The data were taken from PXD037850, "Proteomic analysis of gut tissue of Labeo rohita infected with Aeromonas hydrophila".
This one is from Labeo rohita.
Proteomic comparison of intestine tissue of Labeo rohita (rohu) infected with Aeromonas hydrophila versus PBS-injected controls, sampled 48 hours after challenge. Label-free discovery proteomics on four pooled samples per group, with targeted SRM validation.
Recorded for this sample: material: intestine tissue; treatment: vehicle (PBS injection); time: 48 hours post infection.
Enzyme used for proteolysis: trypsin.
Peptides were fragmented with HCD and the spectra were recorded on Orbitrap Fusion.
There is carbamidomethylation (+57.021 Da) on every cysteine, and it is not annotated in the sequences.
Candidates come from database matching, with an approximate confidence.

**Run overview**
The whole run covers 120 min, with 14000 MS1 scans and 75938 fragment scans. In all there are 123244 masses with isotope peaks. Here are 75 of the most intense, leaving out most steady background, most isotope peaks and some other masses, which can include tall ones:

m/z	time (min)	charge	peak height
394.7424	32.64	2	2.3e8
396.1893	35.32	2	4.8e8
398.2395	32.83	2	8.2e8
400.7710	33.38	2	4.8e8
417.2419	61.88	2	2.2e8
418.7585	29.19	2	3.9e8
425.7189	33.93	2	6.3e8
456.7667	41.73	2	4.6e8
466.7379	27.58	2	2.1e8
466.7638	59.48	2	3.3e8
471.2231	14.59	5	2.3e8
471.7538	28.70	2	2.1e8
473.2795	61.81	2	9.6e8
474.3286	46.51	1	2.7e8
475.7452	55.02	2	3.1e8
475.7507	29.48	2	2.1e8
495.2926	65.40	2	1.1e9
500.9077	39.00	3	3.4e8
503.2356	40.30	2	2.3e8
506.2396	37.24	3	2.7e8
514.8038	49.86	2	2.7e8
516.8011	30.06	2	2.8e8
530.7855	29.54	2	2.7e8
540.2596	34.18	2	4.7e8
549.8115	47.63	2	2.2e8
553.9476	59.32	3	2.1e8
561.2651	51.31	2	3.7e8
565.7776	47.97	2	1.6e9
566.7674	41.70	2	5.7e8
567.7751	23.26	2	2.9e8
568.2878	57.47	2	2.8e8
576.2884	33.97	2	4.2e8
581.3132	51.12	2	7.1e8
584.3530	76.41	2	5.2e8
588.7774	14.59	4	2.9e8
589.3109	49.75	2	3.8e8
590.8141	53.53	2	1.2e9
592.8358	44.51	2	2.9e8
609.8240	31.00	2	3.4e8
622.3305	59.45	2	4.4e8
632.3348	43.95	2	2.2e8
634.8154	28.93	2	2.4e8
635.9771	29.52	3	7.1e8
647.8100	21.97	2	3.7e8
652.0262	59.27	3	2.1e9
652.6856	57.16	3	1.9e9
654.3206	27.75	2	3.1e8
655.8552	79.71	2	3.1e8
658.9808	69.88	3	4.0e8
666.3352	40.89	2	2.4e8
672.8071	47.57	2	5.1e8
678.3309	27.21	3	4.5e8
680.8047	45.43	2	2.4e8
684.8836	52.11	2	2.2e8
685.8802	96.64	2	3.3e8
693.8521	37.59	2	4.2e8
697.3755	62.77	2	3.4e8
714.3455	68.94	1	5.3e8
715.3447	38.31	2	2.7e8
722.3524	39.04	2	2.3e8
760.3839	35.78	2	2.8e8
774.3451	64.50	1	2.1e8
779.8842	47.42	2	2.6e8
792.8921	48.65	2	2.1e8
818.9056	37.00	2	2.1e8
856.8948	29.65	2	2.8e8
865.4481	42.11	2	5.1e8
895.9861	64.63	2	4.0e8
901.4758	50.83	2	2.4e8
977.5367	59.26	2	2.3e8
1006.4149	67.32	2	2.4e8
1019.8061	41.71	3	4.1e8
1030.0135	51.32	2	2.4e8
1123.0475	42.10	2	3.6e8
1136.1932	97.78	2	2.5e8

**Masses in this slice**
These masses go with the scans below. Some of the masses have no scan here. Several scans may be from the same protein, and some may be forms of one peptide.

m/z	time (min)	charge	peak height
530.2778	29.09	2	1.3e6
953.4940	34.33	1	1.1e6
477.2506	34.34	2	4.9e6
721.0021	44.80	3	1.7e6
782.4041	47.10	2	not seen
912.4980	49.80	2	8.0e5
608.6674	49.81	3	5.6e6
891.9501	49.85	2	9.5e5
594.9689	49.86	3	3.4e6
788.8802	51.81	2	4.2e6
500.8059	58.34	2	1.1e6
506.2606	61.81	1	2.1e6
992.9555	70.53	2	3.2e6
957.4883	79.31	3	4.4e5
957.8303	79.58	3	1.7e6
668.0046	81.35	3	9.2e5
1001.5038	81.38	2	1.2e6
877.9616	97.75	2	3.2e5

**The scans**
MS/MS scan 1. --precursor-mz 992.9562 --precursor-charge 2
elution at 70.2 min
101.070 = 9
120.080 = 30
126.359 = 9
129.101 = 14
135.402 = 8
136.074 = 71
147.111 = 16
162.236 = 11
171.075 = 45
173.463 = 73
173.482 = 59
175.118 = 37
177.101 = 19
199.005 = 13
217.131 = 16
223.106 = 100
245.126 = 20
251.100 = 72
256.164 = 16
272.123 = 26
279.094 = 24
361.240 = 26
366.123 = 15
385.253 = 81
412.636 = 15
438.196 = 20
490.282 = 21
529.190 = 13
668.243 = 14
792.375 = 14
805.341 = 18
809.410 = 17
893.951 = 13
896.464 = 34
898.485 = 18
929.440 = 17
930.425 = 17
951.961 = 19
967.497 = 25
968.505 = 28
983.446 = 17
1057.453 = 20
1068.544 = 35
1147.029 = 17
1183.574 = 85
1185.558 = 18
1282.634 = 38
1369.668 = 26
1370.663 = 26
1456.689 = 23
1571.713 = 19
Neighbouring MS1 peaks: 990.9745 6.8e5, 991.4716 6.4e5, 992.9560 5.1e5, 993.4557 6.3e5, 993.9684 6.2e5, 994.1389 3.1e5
First choice: SYYDSSVDTASGYVETIK, probability 0.99
Protein: Apolipoprotein C-II (H4Q32_017628, A0ABQ8LX97)
What each peak is:
147.111	y1
361.240	y3
490.282	y4
896.464	y8
967.497	y9
1068.544	y10
1183.574	y11
1282.634	y12
1369.668	y13
1456.689	y14
1571.713	y15
251.100	b2
529.190	b4
129.101	y1-H2O
223.106	a2
279.094	int YD
366.123	int YDS
136.074	imm Y
968.505	y9 M+1
1370.663	y13 M+1

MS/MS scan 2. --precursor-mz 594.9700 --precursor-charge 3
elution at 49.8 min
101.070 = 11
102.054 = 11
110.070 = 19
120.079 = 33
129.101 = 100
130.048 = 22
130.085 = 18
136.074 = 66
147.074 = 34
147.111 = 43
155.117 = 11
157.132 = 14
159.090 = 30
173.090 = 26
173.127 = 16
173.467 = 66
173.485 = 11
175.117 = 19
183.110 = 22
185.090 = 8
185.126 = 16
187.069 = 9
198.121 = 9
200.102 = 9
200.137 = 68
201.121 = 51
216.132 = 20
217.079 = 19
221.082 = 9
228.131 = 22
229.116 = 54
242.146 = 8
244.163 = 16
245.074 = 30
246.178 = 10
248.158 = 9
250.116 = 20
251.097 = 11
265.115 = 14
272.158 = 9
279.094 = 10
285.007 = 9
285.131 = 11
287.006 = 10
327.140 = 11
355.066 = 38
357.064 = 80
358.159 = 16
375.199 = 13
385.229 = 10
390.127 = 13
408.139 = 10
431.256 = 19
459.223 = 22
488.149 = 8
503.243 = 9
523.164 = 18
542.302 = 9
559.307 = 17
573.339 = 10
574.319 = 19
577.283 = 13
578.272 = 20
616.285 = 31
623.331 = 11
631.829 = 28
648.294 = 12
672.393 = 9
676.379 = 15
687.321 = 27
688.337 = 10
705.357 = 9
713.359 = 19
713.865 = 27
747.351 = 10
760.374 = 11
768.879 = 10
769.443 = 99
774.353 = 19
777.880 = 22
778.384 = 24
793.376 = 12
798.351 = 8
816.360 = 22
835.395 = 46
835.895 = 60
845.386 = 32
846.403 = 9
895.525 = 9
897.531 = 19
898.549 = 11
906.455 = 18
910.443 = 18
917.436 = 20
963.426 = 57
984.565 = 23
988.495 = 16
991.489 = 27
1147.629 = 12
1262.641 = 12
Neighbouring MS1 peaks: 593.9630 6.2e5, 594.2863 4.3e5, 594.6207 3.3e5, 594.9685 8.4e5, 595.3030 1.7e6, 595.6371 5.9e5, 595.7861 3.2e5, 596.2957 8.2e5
First choice: IDEYDYSKPLQGQVK, probability 0.99
Protein: Succinate dehydrogenase [ubiquinone] flavoprotein subunit, mitochondrial (H4Q32_006577, A0ABQ8LRC4)
What each peak is:
147.111	y1
246.178	y2
431.256	y4
216.132	y4(2+)
559.307	y5
672.393	y6
769.443	y7
385.229	y7(2+)
897.531	y8
984.565	y9
1147.629	y10
574.319	y10(2+)
1262.641	y11
631.829	y11(2+)
713.359	y12(2+)
777.880	y13(2+)
835.395	y14(2+)
229.116	b2
358.159	b3
129.101	y1-H2O
130.085	y1-NH3
768.879	y13-H2O(2+)
201.121	a2
523.164	int DEYD
101.070	imm Q
102.054	imm E
136.074	imm Y
713.865	y12(2+) M+1
778.384	y13(2+) M+1
835.895	y14(2+) M+1

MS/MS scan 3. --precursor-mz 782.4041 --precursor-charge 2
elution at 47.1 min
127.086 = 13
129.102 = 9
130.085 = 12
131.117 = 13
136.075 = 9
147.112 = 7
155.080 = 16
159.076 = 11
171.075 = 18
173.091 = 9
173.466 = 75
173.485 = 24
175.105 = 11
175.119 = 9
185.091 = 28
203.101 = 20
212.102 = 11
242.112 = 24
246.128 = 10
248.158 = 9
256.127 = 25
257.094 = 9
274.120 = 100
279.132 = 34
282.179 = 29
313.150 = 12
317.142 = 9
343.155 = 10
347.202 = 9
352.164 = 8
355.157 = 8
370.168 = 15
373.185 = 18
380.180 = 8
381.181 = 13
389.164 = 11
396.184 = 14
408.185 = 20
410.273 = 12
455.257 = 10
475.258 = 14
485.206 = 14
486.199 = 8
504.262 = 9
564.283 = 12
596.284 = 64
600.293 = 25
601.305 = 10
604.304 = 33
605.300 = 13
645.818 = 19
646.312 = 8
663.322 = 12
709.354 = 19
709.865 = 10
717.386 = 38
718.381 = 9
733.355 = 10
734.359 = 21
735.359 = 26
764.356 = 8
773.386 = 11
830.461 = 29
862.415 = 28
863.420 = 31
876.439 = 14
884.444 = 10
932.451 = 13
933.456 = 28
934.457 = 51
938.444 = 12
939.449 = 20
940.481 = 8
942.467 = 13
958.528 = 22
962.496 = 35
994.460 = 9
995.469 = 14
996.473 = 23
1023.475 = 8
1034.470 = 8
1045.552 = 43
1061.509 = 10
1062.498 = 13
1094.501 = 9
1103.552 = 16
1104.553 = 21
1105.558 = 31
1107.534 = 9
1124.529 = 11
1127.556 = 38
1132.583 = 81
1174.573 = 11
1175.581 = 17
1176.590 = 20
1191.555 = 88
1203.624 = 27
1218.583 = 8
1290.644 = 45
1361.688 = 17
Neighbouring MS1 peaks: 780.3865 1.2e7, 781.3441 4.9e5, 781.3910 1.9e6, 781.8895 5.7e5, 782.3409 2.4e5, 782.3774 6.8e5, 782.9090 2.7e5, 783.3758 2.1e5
First choice: TTASASSQLLEQTAR, probability 0.99
Protein: Dynactin subunit 1 (H4Q32_028164, A0ABQ8MJU3)
What each peak is:
175.119	y1
347.202	y3
475.258	y4
604.304	y5
717.386	y6
830.461	y7
958.528	y8
1045.552	y9
1132.583	y10
1203.624	y11
1290.644	y12
1361.688	y13
203.101	b2
185.091	b2-H2O
256.127	b3-H2O
343.155	b4-H2O
942.467	b10-H2O
175.105	a2
773.386	p-H2O(2+)
317.142	int ASAS

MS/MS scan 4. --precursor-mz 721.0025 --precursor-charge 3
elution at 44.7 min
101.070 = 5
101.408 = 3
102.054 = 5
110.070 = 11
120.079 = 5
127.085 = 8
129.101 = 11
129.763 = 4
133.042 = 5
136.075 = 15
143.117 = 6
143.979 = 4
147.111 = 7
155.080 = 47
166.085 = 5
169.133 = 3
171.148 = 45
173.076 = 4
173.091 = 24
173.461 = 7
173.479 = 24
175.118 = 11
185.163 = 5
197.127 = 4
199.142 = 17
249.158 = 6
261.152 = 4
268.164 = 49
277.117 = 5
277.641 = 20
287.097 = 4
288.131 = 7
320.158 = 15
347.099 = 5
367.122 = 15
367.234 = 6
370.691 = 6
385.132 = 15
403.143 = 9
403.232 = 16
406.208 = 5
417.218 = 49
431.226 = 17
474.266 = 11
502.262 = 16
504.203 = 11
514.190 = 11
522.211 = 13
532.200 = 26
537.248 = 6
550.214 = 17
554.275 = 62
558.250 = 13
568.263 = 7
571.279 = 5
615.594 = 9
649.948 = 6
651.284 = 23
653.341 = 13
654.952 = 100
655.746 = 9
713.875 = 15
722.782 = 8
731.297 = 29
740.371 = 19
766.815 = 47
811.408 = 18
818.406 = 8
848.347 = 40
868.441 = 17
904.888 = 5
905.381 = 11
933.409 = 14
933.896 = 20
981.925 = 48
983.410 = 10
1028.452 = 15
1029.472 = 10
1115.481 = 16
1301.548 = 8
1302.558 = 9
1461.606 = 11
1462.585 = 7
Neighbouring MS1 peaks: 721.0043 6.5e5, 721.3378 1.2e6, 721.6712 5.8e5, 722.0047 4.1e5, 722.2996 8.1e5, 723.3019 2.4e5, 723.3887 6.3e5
First choice: VVPGLYACGESGCASVHGANR, probability 0.99
Protein: Succinate dehydrogenase [ubiquinone] flavoprotein subunit, mitochondrial (H4Q32_006577, A0ABQ8LRC4)
What each peak is:
175.118	y1
417.218	y4
554.275	y5
277.641	y5(2+)
653.341	y6
740.371	y7
370.691	y7(2+)
811.408	y8
406.208	y8(2+)
1028.452	y10
1115.481	y11
558.250	y11(2+)
1301.548	y13
651.284	y13(2+)
731.297	y14(2+)
766.815	y15(2+)
848.347	y16(2+)
904.888	y17(2+)
981.925	y19(2+)
654.952	y19(3+)
199.142	b2
537.248	y5-NH3
722.782	y14-NH3(2+)
171.148	a2
127.085	int PG-CO
155.080	int PG
169.133	int VP-CO
197.127	int VP
268.164	int PGL
347.099	int CGE
367.234	int VPGL
431.226	int PGLY
502.262	int PGLYA
102.054	imm E
110.070	imm H
133.042	imm C(cam)
136.075	imm Y
1302.558	y13 M+1

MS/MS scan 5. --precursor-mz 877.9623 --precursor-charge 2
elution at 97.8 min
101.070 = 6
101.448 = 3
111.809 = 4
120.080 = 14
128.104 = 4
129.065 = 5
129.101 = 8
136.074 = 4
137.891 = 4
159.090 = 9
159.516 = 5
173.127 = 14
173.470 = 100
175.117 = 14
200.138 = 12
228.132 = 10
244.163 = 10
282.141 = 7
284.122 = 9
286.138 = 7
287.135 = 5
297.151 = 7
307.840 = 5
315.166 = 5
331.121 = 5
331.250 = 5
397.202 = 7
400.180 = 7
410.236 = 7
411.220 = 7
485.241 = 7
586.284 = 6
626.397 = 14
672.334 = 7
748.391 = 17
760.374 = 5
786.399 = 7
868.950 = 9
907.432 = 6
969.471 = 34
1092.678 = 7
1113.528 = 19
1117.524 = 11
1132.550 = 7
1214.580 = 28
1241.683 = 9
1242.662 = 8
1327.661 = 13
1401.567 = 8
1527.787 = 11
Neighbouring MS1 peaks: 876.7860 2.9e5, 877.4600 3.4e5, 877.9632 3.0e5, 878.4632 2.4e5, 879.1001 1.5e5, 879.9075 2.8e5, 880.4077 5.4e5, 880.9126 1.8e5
First choice: QVSLLTSFMPESFLR, probability 0.99
Protein: Dynactin subunit 1 (H4Q32_028164, A0ABQ8MJU3)
What each peak is:
175.117	y1
748.391	y6
1113.528	y9
1214.580	y10
1327.661	y11
1527.787	y13
228.132	b2
315.166	b3
297.151	b3-H2O
410.236	b4-H2O
411.220	b4-NH3
101.070	a1
200.138	a2
868.950	p-H2O(2+)
120.080	imm F

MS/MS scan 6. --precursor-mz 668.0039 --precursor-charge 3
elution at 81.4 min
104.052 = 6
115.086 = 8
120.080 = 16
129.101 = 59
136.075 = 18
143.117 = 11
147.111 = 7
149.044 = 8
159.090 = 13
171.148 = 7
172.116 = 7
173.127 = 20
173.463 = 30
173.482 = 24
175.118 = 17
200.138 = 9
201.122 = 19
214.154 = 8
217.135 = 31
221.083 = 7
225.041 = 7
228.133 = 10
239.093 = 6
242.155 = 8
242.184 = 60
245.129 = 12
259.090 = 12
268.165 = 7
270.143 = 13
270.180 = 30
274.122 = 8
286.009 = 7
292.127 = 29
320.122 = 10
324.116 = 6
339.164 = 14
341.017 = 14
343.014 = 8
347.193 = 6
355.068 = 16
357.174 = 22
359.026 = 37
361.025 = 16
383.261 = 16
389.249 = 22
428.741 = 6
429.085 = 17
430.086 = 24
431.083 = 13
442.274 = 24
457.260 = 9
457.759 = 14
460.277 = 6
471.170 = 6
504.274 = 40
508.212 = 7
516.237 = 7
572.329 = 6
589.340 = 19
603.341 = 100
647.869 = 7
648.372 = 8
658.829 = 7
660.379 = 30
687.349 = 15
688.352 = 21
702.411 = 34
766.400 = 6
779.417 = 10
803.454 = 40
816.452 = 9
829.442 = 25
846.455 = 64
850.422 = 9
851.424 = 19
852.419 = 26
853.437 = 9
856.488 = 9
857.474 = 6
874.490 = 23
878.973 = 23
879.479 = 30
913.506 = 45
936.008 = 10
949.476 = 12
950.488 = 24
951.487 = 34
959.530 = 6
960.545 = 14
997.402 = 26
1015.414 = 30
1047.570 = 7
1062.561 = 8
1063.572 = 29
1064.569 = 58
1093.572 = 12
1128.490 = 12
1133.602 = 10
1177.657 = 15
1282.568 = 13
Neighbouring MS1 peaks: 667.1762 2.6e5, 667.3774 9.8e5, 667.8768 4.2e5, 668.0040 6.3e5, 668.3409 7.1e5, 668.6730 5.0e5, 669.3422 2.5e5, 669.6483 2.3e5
First choice: [Gln->pyro-Glu]-QTEEEEKGTIATVVDTLR, probability 0.99
Protein: Apolipoprotein C-II (H4Q32_017628, A0ABQ8LX97)
What each peak is:
175.118	y1
389.249	y3
504.274	y4
603.341	y5
702.411	y6
803.454	y7
874.490	y8
471.170	b4
1015.414	b9
508.212	b9(2+)
1128.490	b10
856.488	y8-H2O
857.474	y8-NH3
428.741	y8-H2O(2+)
324.116	b3-H2O
997.402	b9-H2O
1282.568	b12-H2O
Looks chimeric with: LSSSIWAFPAVR, charge 2, m/z 667.37; its peaks: b2 201.122, y4 442.274, y5 589.340, y6 660.379, y7 846.455, y10 1133.602

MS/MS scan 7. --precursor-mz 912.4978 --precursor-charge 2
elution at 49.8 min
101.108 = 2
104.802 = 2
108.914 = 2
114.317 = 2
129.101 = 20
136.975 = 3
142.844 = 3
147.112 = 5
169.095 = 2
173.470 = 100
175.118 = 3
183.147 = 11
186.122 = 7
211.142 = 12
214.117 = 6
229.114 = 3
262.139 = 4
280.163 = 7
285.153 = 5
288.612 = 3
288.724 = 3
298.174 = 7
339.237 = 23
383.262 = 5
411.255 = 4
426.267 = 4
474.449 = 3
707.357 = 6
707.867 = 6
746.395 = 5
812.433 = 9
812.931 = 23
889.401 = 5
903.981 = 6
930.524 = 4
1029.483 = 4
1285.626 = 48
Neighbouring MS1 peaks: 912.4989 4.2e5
First choice: LSPLKPNAGEASVANLDK, probability 0.90
Protein: Succinate dehydrogenase [ubiquinone] flavoprotein subunit, mitochondrial (H4Q32_006577, A0ABQ8LRC4)
What each peak is:
147.112	y1
262.139	y2
746.395	y7
1285.626	y13
707.357	y14(2+)
812.433	y16(2+)
298.174	b3
411.255	b4
129.101	y1-H2O
280.163	b3-H2O
383.262	a4
903.981	p-NH3(2+)
285.153	int VAN
339.237	int PLK
426.267	int SPLK
101.108	imm K

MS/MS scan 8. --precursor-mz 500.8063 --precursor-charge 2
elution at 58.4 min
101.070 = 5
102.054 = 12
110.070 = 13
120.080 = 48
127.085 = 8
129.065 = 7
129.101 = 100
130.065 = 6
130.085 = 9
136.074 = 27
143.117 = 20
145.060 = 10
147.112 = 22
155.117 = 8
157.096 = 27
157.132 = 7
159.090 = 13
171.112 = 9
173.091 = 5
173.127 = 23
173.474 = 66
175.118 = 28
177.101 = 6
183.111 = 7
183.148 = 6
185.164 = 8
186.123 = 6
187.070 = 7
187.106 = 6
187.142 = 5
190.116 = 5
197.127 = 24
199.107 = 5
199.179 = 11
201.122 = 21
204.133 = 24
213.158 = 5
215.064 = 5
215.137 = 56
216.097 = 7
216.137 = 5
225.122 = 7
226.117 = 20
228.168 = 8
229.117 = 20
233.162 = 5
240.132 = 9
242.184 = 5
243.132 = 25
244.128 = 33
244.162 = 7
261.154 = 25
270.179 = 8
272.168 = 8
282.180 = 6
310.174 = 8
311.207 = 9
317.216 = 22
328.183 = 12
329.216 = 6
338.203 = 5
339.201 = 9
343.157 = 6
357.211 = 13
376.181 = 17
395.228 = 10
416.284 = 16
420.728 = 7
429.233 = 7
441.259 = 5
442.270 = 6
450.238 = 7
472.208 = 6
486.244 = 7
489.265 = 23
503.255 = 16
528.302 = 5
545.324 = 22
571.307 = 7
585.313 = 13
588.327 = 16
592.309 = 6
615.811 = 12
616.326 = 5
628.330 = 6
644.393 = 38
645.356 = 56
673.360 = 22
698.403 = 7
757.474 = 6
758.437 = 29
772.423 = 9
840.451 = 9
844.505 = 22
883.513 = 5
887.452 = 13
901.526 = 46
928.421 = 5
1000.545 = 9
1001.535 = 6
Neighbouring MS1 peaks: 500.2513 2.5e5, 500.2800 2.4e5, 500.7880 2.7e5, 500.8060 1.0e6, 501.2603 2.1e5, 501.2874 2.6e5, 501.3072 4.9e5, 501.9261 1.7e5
First choice: VGSLVEVIGK, probability 0.99
Protein: Dynactin subunit 1 (H4Q32_028164, A0ABQ8MJU3)
What each peak is:
147.112	y1
204.133	y2
317.216	y3
416.284	y4
545.324	y5
644.393	y6
757.474	y7
844.505	y8
901.526	y9
157.096	b2
244.128	b3
357.211	b4
585.313	b6
130.085	y1-NH3
186.123	y2-H2O
187.106	y2-NH3
528.302	y5-NH3
883.513	y9-H2O
226.117	b3-H2O
339.201	b4-H2O
129.101	a2
329.216	a4
270.179	int VIG
310.174	int VEV-H2O
328.183	int VEV
429.233	int SLVE
102.054	imm E

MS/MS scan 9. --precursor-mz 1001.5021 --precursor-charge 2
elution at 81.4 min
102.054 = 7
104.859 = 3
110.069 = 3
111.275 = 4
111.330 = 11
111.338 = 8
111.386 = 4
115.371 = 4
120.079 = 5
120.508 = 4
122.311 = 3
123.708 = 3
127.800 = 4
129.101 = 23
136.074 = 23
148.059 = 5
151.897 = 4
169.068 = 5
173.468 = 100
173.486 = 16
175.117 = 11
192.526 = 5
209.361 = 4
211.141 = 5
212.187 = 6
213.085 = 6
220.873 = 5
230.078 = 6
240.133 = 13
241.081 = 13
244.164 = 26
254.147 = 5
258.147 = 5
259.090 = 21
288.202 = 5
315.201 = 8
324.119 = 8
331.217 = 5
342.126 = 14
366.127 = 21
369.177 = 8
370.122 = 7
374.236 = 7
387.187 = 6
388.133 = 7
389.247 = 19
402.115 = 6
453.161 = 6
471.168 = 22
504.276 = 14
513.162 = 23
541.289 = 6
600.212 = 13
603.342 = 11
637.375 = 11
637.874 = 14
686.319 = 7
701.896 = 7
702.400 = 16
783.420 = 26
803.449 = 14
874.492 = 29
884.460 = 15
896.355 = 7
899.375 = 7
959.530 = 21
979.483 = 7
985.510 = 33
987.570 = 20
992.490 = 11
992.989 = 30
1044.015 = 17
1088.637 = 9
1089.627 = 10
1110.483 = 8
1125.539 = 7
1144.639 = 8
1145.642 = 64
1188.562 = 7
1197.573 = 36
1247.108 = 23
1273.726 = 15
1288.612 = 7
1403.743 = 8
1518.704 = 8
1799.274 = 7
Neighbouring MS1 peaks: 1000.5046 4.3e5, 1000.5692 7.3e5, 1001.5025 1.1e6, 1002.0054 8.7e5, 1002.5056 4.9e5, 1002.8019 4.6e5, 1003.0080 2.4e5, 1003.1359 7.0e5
The same neutral mass as scan 6, in a different charge state and at about the same time. Shared peaks include scan 6's b4, y1, y3, y4, y5, y6, y7 and y8.
First choice: [Gln->pyro-Glu]-QTEEEEKGTIATVVDTLR, probability 0.99
Protein: Apolipoprotein C-II (H4Q32_017628, A0ABQ8LX97)
What each peak is:
175.117	y1
288.202	y2
389.247	y3
504.276	y4
603.342	y5
702.400	y6
803.449	y7
874.492	y8
987.570	y9
1088.637	y10
1145.642	y11
1273.726	y12
637.375	y12(2+)
701.896	y13(2+)
213.085	b2
342.126	b3
471.168	b4
600.212	b5
324.119	b3-H2O
453.161	b4-H2O
896.355	b8-H2O
1110.483	b10-H2O
992.490	p-H2O(2+)
992.989	p-NH3(2+)
370.122	int EEE-H2O
387.187	int EEK
388.133	int EEE
102.054	imm E
637.874	y12(2+) M+1

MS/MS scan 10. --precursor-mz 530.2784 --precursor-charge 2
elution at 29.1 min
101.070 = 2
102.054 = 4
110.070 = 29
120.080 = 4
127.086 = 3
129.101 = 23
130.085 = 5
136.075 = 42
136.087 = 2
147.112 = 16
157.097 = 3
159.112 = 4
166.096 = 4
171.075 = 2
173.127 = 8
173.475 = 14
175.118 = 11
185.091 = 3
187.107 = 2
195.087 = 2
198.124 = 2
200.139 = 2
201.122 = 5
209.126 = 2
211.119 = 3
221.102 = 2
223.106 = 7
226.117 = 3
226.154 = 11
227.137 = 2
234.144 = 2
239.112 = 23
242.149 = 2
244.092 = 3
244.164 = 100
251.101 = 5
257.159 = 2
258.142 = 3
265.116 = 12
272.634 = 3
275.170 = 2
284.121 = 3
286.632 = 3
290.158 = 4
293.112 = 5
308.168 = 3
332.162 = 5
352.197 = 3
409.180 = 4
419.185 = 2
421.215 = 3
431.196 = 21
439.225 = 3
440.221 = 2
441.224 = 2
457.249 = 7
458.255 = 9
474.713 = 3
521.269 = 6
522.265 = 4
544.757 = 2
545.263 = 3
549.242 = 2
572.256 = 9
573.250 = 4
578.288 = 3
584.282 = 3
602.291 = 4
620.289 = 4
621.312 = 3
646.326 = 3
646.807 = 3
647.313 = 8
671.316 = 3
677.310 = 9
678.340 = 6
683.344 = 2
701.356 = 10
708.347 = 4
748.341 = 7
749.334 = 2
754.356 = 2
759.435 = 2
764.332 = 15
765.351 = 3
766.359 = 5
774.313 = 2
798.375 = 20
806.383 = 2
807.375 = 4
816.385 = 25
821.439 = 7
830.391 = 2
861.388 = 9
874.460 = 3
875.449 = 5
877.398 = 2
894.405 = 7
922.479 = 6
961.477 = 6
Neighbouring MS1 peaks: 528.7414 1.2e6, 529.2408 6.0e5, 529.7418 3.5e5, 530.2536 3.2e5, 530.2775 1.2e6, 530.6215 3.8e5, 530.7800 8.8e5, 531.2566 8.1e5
First choice: HTLSYVDPK, probability 0.99
Protein: Succinate dehydrogenase [ubiquinone] flavoprotein subunit, mitochondrial (H4Q32_006577, A0ABQ8LRC4)
What each peak is:
147.112	y1
244.164	y2
458.255	y4
621.312	y5
708.347	y6
821.439	y7
922.479	y8
239.112	b2
352.197	b3
439.225	b4
602.291	b5
701.356	b6
816.385	b7
129.101	y1-H2O
130.085	y1-NH3
226.154	y2-H2O
227.137	y2-NH3
441.224	y4-NH3
221.102	b2-H2O
421.215	b4-H2O
584.282	b5-H2O
683.344	b6-H2O
798.375	b7-H2O
211.119	a2
521.269	p-H2O(2+)
173.127	int LS-CO
201.122	int LS
223.106	int SY-CO
251.101	int SY
110.070	imm H
136.075	imm Y

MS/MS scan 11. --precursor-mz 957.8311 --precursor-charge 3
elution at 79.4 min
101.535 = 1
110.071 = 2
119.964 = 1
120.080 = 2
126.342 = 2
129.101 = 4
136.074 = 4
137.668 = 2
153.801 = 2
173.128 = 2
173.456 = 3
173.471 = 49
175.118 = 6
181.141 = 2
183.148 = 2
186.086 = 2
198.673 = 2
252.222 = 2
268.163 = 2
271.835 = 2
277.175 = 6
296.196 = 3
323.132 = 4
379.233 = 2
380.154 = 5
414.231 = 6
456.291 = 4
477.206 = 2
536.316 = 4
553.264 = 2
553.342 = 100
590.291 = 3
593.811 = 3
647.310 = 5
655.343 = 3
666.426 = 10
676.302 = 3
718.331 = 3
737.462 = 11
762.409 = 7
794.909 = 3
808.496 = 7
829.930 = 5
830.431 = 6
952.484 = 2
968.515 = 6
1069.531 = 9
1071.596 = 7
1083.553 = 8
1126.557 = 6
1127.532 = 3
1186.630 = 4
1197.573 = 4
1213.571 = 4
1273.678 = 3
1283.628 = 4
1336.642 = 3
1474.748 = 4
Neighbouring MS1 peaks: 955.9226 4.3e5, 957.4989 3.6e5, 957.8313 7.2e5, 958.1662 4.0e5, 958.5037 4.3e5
First choice: VTLEYRPVIDSSLNAEDCAAIPPAIR with an M+1 precursor, probability 0.90; alternatively VTLEYRPVIDSSLN[Deamidated]AEDCAAIPPAIR, probability 0.05
Either deamidation, or the instrument picked a heavier isotope.
Protein: Succinate dehydrogenase [ubiquinone] flavoprotein subunit, mitochondrial (H4Q32_006577, A0ABQ8LRC4)
What each peak is, assuming the first:
175.118	y1
456.291	y4
553.342	y5
277.175	y5(2+)
666.426	y6
737.462	y7
808.496	y8
968.515	y9
1083.553	y10
1283.628	y12
762.409	b6
536.316	b9(2+)
1186.630	b10
1273.678	b11
829.930	b15(2+)
296.196	b3-H2O
173.128	a2
186.086	int NA
379.233	int AIPP
136.074	imm Y
830.431	b15(2+) M+1

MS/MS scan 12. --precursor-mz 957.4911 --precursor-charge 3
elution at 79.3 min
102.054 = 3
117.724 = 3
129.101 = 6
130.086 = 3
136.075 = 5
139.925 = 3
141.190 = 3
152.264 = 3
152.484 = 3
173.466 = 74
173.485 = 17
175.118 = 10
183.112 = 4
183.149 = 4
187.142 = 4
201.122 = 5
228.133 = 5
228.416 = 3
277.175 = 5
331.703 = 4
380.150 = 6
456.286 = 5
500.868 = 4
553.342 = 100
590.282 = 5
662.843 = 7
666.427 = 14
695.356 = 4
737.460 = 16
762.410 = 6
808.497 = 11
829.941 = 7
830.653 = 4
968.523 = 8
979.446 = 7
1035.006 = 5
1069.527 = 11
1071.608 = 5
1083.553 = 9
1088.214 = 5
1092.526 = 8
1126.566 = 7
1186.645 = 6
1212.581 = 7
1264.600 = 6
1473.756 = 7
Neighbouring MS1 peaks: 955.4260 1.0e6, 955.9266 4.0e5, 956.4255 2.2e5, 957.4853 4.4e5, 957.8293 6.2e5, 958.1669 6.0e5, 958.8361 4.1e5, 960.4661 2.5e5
First choice: VTLEYRPVIDSSLNAEDCAAIPPAIR, probability 0.90
Protein: Succinate dehydrogenase [ubiquinone] flavoprotein subunit, mitochondrial (H4Q32_006577, A0ABQ8LRC4)
What each peak is:
175.118	y1
456.286	y4
553.342	y5
277.175	y5(2+)
666.427	y6
737.460	y7
808.497	y8
968.523	y9
1083.553	y10
1212.581	y11
201.122	b2
762.410	b6
1071.608	b9
1186.645	b10
829.941	b15(2+)
183.112	b2-H2O
228.133	int LN
102.054	imm E
136.075	imm Y

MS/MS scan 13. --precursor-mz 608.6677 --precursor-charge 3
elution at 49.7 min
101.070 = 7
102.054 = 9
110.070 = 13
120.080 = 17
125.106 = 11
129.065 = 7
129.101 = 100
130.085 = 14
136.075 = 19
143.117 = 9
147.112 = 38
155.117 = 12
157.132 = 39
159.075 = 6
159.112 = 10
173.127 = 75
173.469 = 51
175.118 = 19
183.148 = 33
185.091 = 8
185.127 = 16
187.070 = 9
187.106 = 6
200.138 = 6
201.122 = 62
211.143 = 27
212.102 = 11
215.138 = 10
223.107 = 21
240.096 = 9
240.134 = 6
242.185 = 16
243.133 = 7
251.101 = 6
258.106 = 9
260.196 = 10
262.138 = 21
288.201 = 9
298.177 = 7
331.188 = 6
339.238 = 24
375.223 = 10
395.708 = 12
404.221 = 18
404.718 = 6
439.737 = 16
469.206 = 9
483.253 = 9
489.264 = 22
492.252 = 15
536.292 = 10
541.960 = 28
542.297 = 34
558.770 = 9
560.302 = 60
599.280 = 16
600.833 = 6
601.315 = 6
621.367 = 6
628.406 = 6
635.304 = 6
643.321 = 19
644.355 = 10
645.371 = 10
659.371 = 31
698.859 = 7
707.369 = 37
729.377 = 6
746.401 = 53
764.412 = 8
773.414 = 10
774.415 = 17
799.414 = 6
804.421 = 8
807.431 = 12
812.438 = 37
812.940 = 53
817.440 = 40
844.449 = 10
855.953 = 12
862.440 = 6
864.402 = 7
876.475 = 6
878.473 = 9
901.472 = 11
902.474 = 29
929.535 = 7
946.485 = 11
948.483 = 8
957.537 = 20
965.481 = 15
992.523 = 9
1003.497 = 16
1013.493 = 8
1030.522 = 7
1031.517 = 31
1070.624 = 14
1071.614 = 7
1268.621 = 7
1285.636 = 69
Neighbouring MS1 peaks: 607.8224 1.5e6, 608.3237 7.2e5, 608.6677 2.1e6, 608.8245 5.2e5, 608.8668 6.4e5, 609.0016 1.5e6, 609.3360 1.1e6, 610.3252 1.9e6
Same neutral mass as scan 7, at another charge and at about the same time. Shared peaks include scan 7's b3, y1, y2, y7, y13, y14(2+) and y16(2+).
First choice: LSPLKPNAGEASVANLDK, probability 0.99
Protein: Succinate dehydrogenase [ubiquinone] flavoprotein subunit, mitochondrial (H4Q32_006577, A0ABQ8LRC4)
What each peak is:
147.112	y1
262.138	y2
375.223	y3
489.264	y4
560.302	y5
659.371	y6
746.401	y7
817.440	y8
946.485	y9
1003.497	y10
1285.636	y13
643.321	y13(2+)
707.369	y14(2+)
812.438	y16(2+)
541.960	y16(3+)
855.953	y17(2+)
201.122	b2
298.177	b3
129.101	y1-H2O
130.085	y1-NH3
542.297	y5-H2O
729.377	y7-NH3
698.859	y14-NH3(2+)
773.414	b16-NH3(2+)
173.127	a2
240.096	int AGE-H2O
258.106	int AGE
339.238	int PLK
469.206	int PNAGE
621.367	int PLKPNA
102.054	imm E
812.940	y16(2+) M+1

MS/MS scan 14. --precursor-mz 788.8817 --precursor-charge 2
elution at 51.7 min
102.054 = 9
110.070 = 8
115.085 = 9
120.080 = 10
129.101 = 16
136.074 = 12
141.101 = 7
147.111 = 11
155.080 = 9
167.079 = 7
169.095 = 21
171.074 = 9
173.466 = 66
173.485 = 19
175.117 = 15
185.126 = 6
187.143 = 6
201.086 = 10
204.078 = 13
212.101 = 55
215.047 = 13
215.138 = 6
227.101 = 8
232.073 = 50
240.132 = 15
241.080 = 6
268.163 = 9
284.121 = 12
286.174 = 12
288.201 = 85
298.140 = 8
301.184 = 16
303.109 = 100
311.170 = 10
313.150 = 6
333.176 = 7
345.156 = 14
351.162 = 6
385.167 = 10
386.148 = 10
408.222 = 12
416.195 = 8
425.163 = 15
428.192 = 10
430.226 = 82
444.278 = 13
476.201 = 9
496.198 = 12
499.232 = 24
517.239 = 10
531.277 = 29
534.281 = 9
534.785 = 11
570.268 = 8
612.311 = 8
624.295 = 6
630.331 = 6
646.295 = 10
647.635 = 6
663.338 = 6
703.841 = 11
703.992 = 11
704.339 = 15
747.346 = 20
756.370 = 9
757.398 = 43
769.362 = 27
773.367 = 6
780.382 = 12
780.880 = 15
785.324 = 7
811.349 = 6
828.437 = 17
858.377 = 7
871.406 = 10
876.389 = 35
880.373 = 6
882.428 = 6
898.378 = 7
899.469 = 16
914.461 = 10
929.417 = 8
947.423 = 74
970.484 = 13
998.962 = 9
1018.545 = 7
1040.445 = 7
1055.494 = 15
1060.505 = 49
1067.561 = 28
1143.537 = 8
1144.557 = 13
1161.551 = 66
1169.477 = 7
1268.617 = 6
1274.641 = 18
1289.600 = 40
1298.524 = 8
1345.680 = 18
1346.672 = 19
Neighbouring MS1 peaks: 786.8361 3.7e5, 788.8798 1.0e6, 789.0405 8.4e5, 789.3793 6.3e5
First choice: ACALTIAETDTPGEK, probability 0.99
Protein: Succinate dehydrogenase [ubiquinone] flavoprotein subunit, mitochondrial (H4Q32_006577, A0ABQ8LRC4)
What each peak is:
147.111	y1
333.176	y3
430.226	y4
531.277	y5
646.295	y6
747.346	y7
876.389	y8
947.423	y9
1060.505	y10
1161.551	y11
1274.641	y12
1345.680	y13
232.073	b2
303.109	b3
416.195	b4
517.239	b5
630.331	b6
129.101	y1-H2O
858.377	y8-H2O
929.417	y9-H2O
1143.537	y11-H2O
499.232	b5-H2O
612.311	b6-H2O
204.078	a2
268.163	int ALT-H2O
284.121	int PGE
286.174	int ALT
345.156	int CAL
385.167	int TPGE
102.054	imm E
1346.672	y13 M+1
Looks chimeric with: EPTDAPEASAAEEPAAAPESPVTK, charge 3, m/z 789.04; its peaks: b2 227.101, y4 444.278, y7 757.398, y8 828.437, b11 1040.445, y11 1067.561, b13 1298.524

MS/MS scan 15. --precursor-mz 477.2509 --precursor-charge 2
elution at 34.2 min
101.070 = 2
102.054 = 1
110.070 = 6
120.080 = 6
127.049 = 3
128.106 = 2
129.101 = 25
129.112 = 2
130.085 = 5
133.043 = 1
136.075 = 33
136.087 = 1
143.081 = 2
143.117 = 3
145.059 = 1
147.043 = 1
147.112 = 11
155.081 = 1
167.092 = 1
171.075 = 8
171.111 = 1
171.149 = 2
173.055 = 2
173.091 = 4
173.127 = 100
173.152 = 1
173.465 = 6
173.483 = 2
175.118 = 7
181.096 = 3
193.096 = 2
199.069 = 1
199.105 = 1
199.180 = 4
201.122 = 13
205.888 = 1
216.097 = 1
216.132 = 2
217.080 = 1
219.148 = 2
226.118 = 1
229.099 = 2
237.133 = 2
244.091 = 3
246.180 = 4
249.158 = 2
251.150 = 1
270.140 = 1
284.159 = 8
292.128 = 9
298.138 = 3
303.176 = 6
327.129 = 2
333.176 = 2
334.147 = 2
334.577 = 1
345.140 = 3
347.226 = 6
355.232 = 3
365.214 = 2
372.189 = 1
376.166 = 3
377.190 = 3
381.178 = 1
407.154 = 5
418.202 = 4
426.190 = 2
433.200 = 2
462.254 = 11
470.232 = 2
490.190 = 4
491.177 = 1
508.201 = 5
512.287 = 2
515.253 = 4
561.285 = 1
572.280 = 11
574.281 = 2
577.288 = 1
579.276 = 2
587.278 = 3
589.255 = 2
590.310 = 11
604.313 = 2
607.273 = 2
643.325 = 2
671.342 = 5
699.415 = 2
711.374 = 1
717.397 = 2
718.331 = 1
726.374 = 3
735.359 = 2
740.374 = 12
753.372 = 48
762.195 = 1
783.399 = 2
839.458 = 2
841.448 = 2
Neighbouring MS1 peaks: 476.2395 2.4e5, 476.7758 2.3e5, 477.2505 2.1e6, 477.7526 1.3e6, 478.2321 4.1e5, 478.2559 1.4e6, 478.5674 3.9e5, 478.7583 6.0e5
First choice: SLYQDTVK, probability 0.99
Protein: Apolipoprotein C-II (H4Q32_017628, A0ABQ8LX97)
What each peak is:
147.112	y1
246.180	y2
347.226	y3
462.254	y4
590.310	y5
753.372	y6
377.190	y6(2+)
201.122	b2
607.273	b5
129.101	y1-H2O
130.085	y1-NH3
735.359	y6-H2O
589.255	b5-H2O
173.127	a2
579.276	a5
199.069	int DT-H2O
216.097	int QD-CO
217.080	int DT
244.091	int QD
292.128	int YQ
327.129	int QDT-H2O
345.140	int QDT
407.154	int YQD
508.201	int YQDT
101.070	imm Q
136.075	imm Y

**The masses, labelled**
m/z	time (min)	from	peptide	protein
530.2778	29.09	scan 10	HTLSYVDPK	Succinate dehydrogenase [ubiquinone] flavoprotein subunit, mitochondrial (A0ABQ8LRC4)
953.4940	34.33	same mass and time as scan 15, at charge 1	SLYQDTVK	Apolipoprotein C-II (A0ABQ8LX97)
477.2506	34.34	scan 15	SLYQDTVK	Apolipoprotein C-II (A0ABQ8LX97)
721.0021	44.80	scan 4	VVPGLYACGESGCASVHGANR	Succinate dehydrogenase [ubiquinone] flavoprotein subunit, mitochondrial (A0ABQ8LRC4)
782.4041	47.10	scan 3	TTASASSQLLEQTAR	Dynactin subunit 1 (A0ABQ8MJU3)
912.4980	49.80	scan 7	LSPLKPNAGEASVANLDK	Succinate dehydrogenase [ubiquinone] flavoprotein subunit, mitochondrial (A0ABQ8LRC4)
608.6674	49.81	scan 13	LSPLKPNAGEASVANLDK	Succinate dehydrogenase [ubiquinone] flavoprotein subunit, mitochondrial (A0ABQ8LRC4)
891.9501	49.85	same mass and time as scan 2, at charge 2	IDEYDYSKPLQGQVK	Succinate dehydrogenase [ubiquinone] flavoprotein subunit, mitochondrial (A0ABQ8LRC4)
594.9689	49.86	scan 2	IDEYDYSKPLQGQVK	Succinate dehydrogenase [ubiquinone] flavoprotein subunit, mitochondrial (A0ABQ8LRC4)
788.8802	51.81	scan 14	ACALTIAETDTPGEK	Succinate dehydrogenase [ubiquinone] flavoprotein subunit, mitochondrial (A0ABQ8LRC4)
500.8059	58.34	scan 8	VGSLVEVIGK	Dynactin subunit 1 (A0ABQ8MJU3)
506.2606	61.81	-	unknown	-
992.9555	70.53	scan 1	SYYDSSVDTASGYVETIK	Apolipoprotein C-II (A0ABQ8LX97)
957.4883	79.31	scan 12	VTLEYRPVIDSSLNAEDCAAIPPAIR	Succinate dehydrogenase [ubiquinone] flavoprotein subunit, mitochondrial (A0ABQ8LRC4)
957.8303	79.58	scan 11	VTLEYRPVIDSSLNAEDCAAIPPAIR with an M+1 precursor	Succinate dehydrogenase [ubiquinone] flavoprotein subunit, mitochondrial (A0ABQ8LRC4)
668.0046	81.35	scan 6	[Gln->pyro-Glu]-QTEEEEKGTIATVVDTLR	Apolipoprotein C-II (A0ABQ8LX97)
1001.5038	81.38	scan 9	[Gln->pyro-Glu]-QTEEEEKGTIATVVDTLR	Apolipoprotein C-II (A0ABQ8LX97)
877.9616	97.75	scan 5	QVSLLTSFMPESFLR	Dynactin subunit 1 (A0ABQ8MJU3)

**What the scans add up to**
- Scans 1, 6, 9 and 15: 3 peptides of Apolipoprotein C-II (H4Q32_017628, A0ABQ8LX97). These scans cover residues 26-61 and 71-78 of its 101 residues.
- Scans 2, 4, 7, 10, 11, 12, 13 and 14: 6 peptides of Succinate dehydrogenase [ubiquinone] flavoprotein subunit, mitochondrial (H4Q32_006577, A0ABQ8LRC4). These scans cover residues 429-449, 464-496, 599-613, 623-631 and 635-660 of its 662 residues.
- Scans 3, 5 and 8: 3 peptides of Dynactin subunit 1 (H4Q32_028164, A0ABQ8MJU3). These scans cover residues 117-126, 726-740 and 1323-1337 of its 1424 residues.